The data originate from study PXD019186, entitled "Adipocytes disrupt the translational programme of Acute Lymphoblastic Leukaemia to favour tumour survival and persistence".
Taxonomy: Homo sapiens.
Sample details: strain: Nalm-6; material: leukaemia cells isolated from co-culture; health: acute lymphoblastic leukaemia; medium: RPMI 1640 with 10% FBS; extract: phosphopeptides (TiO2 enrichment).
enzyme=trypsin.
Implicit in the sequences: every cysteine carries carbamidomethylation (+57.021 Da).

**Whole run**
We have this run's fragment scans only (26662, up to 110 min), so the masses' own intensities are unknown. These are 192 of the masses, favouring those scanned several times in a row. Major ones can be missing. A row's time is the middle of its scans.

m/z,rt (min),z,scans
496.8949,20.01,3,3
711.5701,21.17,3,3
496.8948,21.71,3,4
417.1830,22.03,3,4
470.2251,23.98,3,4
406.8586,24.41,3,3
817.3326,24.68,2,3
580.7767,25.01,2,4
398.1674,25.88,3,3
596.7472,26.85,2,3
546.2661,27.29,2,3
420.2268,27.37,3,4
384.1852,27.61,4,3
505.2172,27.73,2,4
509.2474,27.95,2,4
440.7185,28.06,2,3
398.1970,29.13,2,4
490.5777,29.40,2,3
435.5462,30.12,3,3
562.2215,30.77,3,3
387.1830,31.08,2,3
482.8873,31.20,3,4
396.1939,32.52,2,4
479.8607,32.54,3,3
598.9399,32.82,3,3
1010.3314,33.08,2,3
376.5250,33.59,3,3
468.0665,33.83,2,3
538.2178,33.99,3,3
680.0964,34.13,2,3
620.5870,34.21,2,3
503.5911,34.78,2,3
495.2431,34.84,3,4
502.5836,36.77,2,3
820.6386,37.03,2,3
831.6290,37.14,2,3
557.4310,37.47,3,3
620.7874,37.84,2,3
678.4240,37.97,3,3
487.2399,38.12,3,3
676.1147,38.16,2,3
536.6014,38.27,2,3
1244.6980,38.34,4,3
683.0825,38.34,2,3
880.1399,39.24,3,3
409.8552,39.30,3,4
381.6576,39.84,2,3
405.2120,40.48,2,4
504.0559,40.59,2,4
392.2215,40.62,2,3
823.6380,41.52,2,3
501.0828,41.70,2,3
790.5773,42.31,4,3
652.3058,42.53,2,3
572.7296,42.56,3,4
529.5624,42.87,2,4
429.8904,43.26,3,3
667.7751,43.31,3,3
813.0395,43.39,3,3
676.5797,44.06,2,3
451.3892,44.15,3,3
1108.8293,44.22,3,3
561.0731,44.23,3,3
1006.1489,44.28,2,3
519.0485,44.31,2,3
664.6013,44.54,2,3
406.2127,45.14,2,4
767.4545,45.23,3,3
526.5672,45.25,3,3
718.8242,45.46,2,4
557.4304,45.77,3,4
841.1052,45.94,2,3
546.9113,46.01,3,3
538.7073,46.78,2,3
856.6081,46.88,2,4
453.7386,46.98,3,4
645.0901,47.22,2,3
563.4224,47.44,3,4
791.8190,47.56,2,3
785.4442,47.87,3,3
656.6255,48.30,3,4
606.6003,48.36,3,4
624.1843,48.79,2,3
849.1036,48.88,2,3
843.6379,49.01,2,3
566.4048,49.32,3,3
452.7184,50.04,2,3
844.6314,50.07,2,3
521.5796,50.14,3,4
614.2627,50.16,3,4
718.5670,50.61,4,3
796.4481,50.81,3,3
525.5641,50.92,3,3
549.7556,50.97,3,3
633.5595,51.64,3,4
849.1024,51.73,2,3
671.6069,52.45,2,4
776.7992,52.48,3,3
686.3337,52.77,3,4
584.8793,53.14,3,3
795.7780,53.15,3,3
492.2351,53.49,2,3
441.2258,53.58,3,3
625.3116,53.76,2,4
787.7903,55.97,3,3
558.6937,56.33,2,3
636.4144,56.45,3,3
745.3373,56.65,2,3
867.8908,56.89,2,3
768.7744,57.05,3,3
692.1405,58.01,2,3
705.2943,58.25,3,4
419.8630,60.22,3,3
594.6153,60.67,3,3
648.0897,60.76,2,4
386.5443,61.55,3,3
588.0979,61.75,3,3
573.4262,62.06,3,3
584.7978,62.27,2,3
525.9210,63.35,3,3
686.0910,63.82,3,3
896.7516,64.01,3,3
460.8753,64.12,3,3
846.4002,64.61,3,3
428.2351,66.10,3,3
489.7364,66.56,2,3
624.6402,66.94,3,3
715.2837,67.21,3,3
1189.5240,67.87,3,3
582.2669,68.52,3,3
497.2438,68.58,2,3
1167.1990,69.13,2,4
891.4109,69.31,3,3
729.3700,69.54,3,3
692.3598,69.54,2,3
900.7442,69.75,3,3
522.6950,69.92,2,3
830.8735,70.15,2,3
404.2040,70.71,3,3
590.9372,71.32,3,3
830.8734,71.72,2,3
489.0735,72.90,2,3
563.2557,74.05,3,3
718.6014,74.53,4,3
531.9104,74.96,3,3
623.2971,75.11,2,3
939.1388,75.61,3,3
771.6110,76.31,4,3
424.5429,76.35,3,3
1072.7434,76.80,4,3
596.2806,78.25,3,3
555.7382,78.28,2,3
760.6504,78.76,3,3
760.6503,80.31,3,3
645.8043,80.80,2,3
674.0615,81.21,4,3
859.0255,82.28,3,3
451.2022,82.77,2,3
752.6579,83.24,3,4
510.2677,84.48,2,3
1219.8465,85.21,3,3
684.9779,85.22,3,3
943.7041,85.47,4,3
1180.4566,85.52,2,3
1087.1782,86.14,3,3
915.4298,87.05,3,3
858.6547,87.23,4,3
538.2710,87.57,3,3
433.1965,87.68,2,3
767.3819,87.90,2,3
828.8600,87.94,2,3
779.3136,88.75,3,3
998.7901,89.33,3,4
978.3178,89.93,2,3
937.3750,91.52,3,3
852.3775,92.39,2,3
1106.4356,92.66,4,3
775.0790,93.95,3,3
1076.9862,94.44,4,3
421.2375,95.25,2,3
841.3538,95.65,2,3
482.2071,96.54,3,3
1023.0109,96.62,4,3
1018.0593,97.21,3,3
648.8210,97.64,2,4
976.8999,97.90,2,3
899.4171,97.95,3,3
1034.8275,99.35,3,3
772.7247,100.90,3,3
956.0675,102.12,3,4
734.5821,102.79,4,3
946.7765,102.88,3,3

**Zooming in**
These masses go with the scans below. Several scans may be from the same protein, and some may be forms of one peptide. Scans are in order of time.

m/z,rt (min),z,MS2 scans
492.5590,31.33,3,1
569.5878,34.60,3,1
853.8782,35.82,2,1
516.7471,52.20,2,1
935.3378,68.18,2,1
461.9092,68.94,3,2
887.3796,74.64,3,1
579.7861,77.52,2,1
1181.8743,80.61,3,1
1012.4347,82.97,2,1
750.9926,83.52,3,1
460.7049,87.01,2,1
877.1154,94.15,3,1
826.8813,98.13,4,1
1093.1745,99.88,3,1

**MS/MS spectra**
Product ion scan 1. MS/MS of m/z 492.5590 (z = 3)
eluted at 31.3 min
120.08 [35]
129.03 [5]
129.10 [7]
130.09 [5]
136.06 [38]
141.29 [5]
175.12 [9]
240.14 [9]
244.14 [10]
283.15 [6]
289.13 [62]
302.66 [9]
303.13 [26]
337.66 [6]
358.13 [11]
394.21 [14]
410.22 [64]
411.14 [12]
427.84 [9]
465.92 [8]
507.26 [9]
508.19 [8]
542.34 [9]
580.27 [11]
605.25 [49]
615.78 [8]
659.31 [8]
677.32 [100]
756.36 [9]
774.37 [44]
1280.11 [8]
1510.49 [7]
Peptide call: RSS(ph)PPPPPSGSSSR
Certainty: fairly high
Runners-up: RS(ph)SPPPPPSGSSSR, very low
Peak identities for the first candidate: 677.32 is y7, 410.22 is b4-H3PO4, 605.25 is b5, 774.37 is y8, 303.13 is b5²⁺, 411.14 is b3, 580.27 is y6, 244.14 is b2, 175.12 is y1, 302.66 is b6-H3PO4²⁺, 756.36 is y8-H2O, 507.26 is b5-H3PO4, 508.19 is b4, 659.31 is y7-H2O

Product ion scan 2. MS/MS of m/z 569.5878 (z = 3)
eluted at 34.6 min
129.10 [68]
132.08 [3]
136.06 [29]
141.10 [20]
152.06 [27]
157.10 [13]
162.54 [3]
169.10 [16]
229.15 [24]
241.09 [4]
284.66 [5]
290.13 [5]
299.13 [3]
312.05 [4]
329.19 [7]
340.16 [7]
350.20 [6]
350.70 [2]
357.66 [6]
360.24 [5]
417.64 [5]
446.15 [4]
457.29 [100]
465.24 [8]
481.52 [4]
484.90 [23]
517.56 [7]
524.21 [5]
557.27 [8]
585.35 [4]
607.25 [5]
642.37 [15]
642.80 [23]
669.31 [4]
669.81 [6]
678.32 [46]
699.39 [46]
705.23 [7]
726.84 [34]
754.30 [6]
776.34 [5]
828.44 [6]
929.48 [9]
Peptide call: GVPAGNS(ph)DTEGGQPGRK
Certainty: high
Peak identities: 457.29 is y4, 129.10 is a2, 699.39 is y7, 678.32 is y14-H3PO4²⁺, 726.84 is y15-H3PO4²⁺, 229.15 is y4²⁺, 642.80 is y13-H3PO4²⁺, 141.10 is PA-CO internal, 169.10 is PA internal, 642.37 is y6, 157.10 is b2, 929.48 is y9, 465.24 is y9²⁺, 557.27 is y11-H3PO4²⁺, 517.56 is y15³⁺, 340.16 is PAGN internal, 350.20 is y7²⁺, 828.44 is y8, 284.66 is y5-NH3²⁺, 360.24 is y3, 585.35 is y5

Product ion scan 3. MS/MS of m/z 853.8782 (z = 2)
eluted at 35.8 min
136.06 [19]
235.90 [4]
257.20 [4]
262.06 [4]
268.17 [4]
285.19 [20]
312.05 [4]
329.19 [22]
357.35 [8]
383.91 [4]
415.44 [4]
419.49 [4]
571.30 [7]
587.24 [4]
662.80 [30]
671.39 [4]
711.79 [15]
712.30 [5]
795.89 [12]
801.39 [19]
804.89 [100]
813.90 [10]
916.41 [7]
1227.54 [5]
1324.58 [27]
Peptide call: KGVPAGNS(ph)DTEGGQPGR
Certainty: fairly high
Peak identities: 804.89 is prec-H3PO4²⁺, 662.80 is y14-H3PO4²⁺, 1324.58 is y14-H3PO4, 329.19 is y3, 285.19 is b3, 801.39 is y8, 711.79 is y14²⁺, 571.30 is y6, 916.41 is y9, 1227.54 is y13-H3PO4, 257.20 is a3, 268.17 is b3-NH3

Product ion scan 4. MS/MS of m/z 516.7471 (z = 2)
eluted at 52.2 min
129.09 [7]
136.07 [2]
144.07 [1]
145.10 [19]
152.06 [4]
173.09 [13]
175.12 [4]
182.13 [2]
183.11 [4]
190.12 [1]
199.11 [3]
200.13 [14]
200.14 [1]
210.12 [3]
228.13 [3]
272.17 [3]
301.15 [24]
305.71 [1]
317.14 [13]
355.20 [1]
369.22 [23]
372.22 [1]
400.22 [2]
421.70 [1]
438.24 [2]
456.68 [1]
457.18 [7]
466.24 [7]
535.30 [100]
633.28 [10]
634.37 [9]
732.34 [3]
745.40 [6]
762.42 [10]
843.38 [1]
Peptide call: TAQVPS(ph)PPR
Certainty: high
Peak identities: 535.30 is y5-H3PO4, 301.15 is b3, 369.22 is y3, 145.10 is a2, 173.09 is b2, 317.14 is y5²⁺, 633.28 is y5, 762.42 is y7-H3PO4, 634.37 is y6-H3PO4, 175.12 is y1, 228.13 is QV internal, 732.34 is y6, 272.17 is y2, 438.24 is y4-H3PO4, 400.22 is b4, 843.38 is y7-NH3, 421.70 is y7-H2O²⁺

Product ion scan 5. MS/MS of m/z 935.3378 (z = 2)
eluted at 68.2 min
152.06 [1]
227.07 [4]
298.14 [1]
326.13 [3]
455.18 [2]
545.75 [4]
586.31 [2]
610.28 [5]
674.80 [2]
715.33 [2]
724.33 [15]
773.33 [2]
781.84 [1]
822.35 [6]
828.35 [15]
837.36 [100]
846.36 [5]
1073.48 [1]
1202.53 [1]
Peptide call: (ac)-S(ph)DVEENNFEGRES(ph)R
Certainty: fairly high
Peak identities: 724.33 is y12-H3PO4²⁺, 610.28 is y10-H3PO4²⁺, 545.75 is y9-H3PO4²⁺, 227.07 is b2-H3PO4, 326.13 is b3-H3PO4, 586.31 is y5-H3PO4, 674.80 is y11-H3PO4²⁺, 455.18 is b4-H3PO4, 773.33 is y12²⁺, 781.84 is y13-H3PO4²⁺

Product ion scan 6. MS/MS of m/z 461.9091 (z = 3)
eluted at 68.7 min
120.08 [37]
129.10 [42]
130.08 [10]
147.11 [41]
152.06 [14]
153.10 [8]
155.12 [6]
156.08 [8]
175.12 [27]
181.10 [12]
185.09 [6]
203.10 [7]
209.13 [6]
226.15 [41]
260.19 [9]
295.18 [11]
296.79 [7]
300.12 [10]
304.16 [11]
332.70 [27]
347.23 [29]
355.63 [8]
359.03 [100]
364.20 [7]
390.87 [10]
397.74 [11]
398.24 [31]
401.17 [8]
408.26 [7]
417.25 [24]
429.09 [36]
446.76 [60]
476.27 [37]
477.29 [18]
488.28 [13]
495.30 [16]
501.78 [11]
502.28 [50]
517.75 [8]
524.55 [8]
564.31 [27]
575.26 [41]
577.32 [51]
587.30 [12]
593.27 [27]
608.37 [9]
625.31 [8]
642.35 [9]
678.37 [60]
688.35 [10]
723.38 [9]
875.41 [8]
Peptide call: KPS(ph)ISITTESLK
Certainty: fairly high
Peak identities: 678.37 is y6, 577.32 is y5, 129.10 is y1-H2O, 147.11 is y1, 226.15 is b2, 575.26 is b5-H2O, 476.27 is y4, 347.23 is y3, 593.27 is b5, 495.30 is b5-H3PO4, 295.18 is b3-H3PO4, 688.35 is b6-H2O, 130.08 is y1-NH3, 608.37 is b6-H3PO4, 260.19 is y2, 408.26 is b4-H3PO4, 209.13 is b2-NH3

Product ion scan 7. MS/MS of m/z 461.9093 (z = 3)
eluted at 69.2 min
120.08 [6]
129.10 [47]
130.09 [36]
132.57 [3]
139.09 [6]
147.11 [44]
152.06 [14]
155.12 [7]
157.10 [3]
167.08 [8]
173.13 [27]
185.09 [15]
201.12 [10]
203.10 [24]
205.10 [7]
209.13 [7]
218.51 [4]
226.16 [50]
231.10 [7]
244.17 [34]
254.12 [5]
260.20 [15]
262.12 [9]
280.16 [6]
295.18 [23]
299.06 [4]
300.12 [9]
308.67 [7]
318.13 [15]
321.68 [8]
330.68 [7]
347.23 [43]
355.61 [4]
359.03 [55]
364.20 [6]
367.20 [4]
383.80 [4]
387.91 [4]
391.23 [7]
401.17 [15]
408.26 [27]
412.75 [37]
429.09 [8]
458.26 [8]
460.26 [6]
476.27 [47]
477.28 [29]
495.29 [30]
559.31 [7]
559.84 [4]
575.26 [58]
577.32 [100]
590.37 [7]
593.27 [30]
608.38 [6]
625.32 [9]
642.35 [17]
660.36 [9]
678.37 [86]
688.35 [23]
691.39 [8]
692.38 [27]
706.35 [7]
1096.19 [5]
Same precursor as scan 6. Shared peaks include scan 6's b2, b5, y1, y2, y3, y4, y5 and y6.
Peptide call: KPS(ph)ISITTESLK
Certainty: high
Peak identities: 577.32 is y5, 678.37 is y6, 575.26 is b5-H2O, 226.16 is b2, 129.10 is y1-H2O, 476.27 is y4, 147.11 is y1, 347.23 is y3, 130.09 is y1-NH3, 593.27 is b5, 495.29 is b5-H3PO4, 408.26 is b4-H3PO4, 173.13 is IS-CO internal, 203.10 is TT internal, 295.18 is b3-H3PO4, 688.35 is b6-H2O, 185.09 is TT-H2O internal, 318.13 is TES internal, 260.20 is y2, 201.12 is IS internal, 300.12 is TES-H2O internal, 660.36 is y6-H2O, 458.26 is y4-H2O, 330.68 is y6-H2O²⁺, 209.13 is b2-NH3, 231.10 is TE internal, 706.35 is b6, 559.31 is y5-H2O, 608.38 is b6-H3PO4

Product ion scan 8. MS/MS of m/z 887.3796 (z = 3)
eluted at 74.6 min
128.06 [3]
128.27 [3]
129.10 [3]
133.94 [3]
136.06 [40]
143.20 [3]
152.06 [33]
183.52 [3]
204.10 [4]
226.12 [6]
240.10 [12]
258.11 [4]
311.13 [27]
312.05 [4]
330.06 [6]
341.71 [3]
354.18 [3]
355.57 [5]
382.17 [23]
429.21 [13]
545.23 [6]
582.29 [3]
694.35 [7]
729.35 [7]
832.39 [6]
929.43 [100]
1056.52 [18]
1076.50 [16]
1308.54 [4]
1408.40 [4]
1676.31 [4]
Peptide call: (pyro)-QQAAYYAQTS(ph)PQGM(ox)PQHPPAPQGQ
Certainty: medium
Runners-up: (pyro)-QQAAYY(ph)AQTSPQGM(ox)PQHPPAPQGQ, very low; (pyro)-QQAAYYAQT(ph)SPQGM(ox)PQHPPAPQGQ, very low
Peak identities for the first candidate: 311.13 is b3, 382.17 is b4, 1056.52 is y10, 429.21 is y4, 240.10 is b2, 694.35 is y7, 545.23 is b5, 204.10 is y2, 354.18 is a4

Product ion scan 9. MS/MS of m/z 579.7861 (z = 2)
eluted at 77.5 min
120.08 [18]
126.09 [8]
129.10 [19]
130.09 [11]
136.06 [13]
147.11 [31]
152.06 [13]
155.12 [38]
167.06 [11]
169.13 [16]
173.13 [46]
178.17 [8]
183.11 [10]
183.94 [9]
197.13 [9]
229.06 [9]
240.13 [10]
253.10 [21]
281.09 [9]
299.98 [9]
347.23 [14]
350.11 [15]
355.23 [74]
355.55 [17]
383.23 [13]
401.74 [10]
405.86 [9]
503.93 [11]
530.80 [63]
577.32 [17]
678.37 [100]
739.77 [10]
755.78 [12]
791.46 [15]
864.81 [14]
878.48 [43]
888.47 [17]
Compared with scan 6, this peptide measures about 225.15 Da lighter. Recurring here: scan 6's y1, y3, y5 and y6.
Peptide call: S(ph)ISITTESLK
Certainty: high
Peak identities: 678.37 is y6, 530.80 is prec-H3PO4²⁺, 878.48 is y8, 147.11 is y1, 253.10 is a2, 129.10 is y1-H2O, 577.32 is y5, 350.11 is b3-H2O, 791.46 is y7, 347.23 is y3, 383.23 is b4-H3PO4, 130.09 is y1-NH3, 183.11 is b2-H3PO4, 281.09 is b2

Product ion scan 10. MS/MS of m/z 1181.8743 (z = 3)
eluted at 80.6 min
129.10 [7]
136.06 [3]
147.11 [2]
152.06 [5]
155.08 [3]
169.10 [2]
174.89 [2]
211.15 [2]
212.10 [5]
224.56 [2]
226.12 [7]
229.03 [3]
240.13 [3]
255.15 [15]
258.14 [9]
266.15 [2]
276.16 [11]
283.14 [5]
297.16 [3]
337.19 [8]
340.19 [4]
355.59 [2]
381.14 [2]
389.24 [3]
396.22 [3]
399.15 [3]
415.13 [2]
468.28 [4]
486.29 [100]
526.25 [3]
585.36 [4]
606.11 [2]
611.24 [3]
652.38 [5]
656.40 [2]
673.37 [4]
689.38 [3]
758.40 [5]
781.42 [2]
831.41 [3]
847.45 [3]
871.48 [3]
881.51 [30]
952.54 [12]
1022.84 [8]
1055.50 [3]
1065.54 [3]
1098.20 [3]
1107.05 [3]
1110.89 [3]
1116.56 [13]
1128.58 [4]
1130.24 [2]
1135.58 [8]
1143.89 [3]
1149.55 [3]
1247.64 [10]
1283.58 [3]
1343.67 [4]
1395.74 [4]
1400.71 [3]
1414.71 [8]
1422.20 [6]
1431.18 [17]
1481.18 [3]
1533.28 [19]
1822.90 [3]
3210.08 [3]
Peptide call: GPGAPGLAHLQESQAGS(ph)DT(ph)DVEEGKAPQAVPLEK
Certainty: high
Peak identities: 486.29 is y4, 881.51 is y8, 255.15 is a4, 952.54 is y9, 276.16 is y2, 258.14 is y2-H2O, 1414.71 is b15, 226.12 is PQ internal, 129.10 is y1-H2O, 212.10 is b3, 758.40 is b9, 283.14 is b4, 1343.67 is b14, 1395.74 is y13, 1128.58 is b12, 340.19 is PLE internal, 585.36 is y5, 468.28 is y4-H2O, 689.38 is y13-H2O²⁺, 297.16 is APQ internal, 871.48 is b10, 396.22 is PQAV internal, 155.08 is b2, 389.24 is y3, 147.11 is y1, 656.40 is y6, 211.15 is PL internal, 169.10 is AP internal

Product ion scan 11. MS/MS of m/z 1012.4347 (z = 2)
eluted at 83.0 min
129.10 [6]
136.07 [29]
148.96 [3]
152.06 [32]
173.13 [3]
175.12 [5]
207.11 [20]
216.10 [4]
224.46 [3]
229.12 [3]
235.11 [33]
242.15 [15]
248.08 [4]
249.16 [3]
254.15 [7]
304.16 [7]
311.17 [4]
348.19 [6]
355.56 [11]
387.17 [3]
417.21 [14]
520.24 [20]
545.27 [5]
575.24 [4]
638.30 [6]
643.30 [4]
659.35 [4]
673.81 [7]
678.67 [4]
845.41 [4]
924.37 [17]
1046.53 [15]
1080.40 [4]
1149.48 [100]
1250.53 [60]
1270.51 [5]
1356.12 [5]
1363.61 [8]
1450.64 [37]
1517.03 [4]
Peptide call: AYLQSITPQGYS(ph)DSEER
Certainty: high
Peak identities: 1149.48 is y10-H3PO4, 1250.53 is y11-H3PO4, 1450.64 is y13-H3PO4, 235.11 is b2, 207.11 is a2, 520.24 is y4, 924.37 is y8-H3PO4, 242.15 is LQ internal, 1363.61 is y12-H3PO4, 304.16 is y2, 348.19 is b3, 175.12 is y1, 545.27 is b5-H2O, 575.24 is y10-H3PO4²⁺, 659.35 is b6-NH3, 216.10 is QS internal

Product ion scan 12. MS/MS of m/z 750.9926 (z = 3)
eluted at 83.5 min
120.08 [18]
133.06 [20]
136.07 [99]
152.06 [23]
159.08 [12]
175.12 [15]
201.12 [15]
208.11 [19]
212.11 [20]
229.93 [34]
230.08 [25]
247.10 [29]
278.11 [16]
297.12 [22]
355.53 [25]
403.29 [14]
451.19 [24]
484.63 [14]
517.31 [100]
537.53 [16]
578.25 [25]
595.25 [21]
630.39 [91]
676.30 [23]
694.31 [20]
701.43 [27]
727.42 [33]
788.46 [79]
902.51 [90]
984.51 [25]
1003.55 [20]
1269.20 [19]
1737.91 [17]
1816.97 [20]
Peptide call: TGSS(ph)PNSVSSS(ph)PTNSAITQLR
Certainty: very low
Runners-up: TGSS(ph)PNSVSS(ph)SPTNSAITQLR, very low; TGS(ph)SPNSVSSS(ph)PTNSAITQLR, very low; TGSSPNS(ph)VSSS(ph)PTNSAITQLR, very low
Peak identities for the first candidate: 517.31 is y4, 630.39 is y5, 902.51 is y8, 788.46 is y7, 701.43 is y6, 1003.55 is y9, 175.12 is y1, 159.08 is b2

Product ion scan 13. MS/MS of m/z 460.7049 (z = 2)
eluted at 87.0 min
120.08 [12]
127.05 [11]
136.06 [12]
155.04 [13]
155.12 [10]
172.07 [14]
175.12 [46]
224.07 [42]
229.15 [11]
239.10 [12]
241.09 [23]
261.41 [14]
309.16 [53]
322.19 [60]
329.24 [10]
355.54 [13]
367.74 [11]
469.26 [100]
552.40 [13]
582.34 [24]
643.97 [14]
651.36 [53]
Peptide call: GNS(ph)LFFR
Certainty: high
Peak identities: 469.26 is y3, 322.19 is y2, 651.36 is y5-H3PO4, 175.12 is y1, 582.34 is y4, 241.09 is b3-H3PO4, 172.07 is b2, 155.04 is b2-NH3, 120.08 is imm F

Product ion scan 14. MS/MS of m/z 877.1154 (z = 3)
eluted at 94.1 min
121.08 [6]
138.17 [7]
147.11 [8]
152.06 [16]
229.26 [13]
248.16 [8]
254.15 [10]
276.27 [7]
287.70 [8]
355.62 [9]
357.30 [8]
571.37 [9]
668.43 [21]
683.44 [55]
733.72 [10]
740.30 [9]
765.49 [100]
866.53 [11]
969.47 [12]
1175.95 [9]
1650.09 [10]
Peptide call: KASLVALPEQTAS(ph)EEETPPPLLTK
Certainty: low
Runners-up: KASLVALPEQT(ph)ASEEETPPPLLTK, very low; KASLVALPEQTASEEET(ph)PPPLLTK, very low
Peak identities for the first candidate: 765.49 is y7, 683.44 is b7, 668.43 is y6, 866.53 is y8, 571.37 is y5, 147.11 is y1, 248.16 is y2

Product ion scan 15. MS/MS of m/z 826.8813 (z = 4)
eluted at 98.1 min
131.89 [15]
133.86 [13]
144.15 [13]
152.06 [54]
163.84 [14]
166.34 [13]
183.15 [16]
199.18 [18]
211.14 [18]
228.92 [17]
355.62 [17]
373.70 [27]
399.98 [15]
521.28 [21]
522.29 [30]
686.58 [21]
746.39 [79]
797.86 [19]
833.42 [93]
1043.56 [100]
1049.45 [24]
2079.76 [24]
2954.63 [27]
Peptide call: LLGS(ph)SEDLSSDSESHLPEEPAPLSPQQAFR selected as M+1
Certainty: very low
Runners-up: LLGSS(ph)EDLSSDSESHLPEEPAPLSPQQAFR selected as M+1, very low; LLGSSEDLS(ph)SDSESHLPEEPAPLSPQQAFR selected as M+1, very low; LLGSSEDLSS(ph)DSESHLPEEPAPLSPQQAFR selected as M+1, very low
Peak identities for the first candidate: 1043.56 is y9, 833.42 is y7, 746.39 is y6, 522.29 is y9²⁺, 373.70 is y6²⁺, 521.28 is y4, 199.18 is a2, 211.14 is LP internal, 183.15 is LP-CO internal

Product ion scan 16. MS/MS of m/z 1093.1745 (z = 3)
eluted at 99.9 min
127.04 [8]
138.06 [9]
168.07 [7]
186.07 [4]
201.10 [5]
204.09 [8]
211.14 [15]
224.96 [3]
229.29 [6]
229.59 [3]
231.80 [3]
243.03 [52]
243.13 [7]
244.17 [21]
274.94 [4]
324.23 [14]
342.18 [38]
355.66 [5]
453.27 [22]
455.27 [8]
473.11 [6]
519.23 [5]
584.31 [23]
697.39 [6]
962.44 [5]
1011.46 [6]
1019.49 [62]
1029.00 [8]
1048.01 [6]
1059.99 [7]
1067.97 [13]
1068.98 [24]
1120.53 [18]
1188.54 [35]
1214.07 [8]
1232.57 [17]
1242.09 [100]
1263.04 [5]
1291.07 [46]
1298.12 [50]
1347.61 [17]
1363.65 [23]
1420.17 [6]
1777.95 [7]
Peptide call: MPLLELGGETTPPLSTERS(ph)PEAVGSECPSR
Certainty: medium
Runners-up: MPLLELGGETTPPLS(ph)TERSPEAVGSECPSR, very low; MPLLELGGETTPPLST(ph)ERSPEAVGSECPSR, very low
Peak identities for the first candidate: 1242.09 is y24-H3PO4²⁺, 1019.49 is y19-H3PO4²⁺, 1291.07 is y24²⁺, 342.18 is b3, 1188.54 is y11, 584.31 is b5, 453.27 is PLLE internal, 1120.53 is y21-H3PO4²⁺, 1347.61 is y25²⁺, 211.14 is PL internal, 324.23 is PLL internal, 455.27 is b4, 243.13 is LE internal, 697.39 is b6, 962.44 is y9, 201.10 is a2, 519.23 is y4

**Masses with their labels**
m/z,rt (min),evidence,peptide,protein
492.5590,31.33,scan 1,RSS(ph)PPPPPSGSSSR (site uncertain),ZNF318
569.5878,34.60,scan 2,GVPAGNS(ph)DTEGGQPGRK,ACIN1
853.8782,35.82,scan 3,KGVPAGNS(ph)DTEGGQPGR,ACIN1
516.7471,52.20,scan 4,TAQVPS(ph)PPR,ACIN1
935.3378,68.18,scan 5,(ac)-S(ph)DVEENNFEGRES(ph)R,TRA2A
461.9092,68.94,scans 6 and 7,KPS(ph)ISITTESLK,ACIN1
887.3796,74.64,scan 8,(pyro)-QQAAYYAQTS(ph)PQGM(ox)PQHPPAPQGQ (site uncertain),FUBP1
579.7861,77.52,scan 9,S(ph)ISITTESLK,ACIN1
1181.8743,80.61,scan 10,GPGAPGLAHLQESQAGS(ph)DT(ph)DVEEGKAPQAVPLEK,MDC1
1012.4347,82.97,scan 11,AYLQSITPQGYS(ph)DSEER,ZEB2
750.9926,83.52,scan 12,TGSS(ph)PNSVSSS(ph)PTNSAITQLR (only a guess),"ZEB2, if the peptide is right"
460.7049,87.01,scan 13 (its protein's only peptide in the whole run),GNS(ph)LFFR,MTCH2 (rests on one peptide)
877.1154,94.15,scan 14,KASLVALPEQTAS(ph)EEETPPPLLTK (site uncertain),ACIN1
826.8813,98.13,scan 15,LLGS(ph)SEDLSSDSESHLPEEPAPLSPQQAFR selected as M+1 (only a guess),"TBC1D1, if the peptide is right"
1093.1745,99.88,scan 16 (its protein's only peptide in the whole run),MPLLELGGETTPPLSTERS(ph)PEAVGSECPSR (site uncertain),CRYBG1 (rests on one peptide)

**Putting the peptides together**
- Scans 2, 3, 4, 6, 7, 9 and 14: 6 peptides of Apoptotic chromatin condensation inducer in the nucleus (ACIN1, Q9UKV3). These scans cover residues 398-421, 831-848, 861-872 and 999-1007 of its 1341 residues.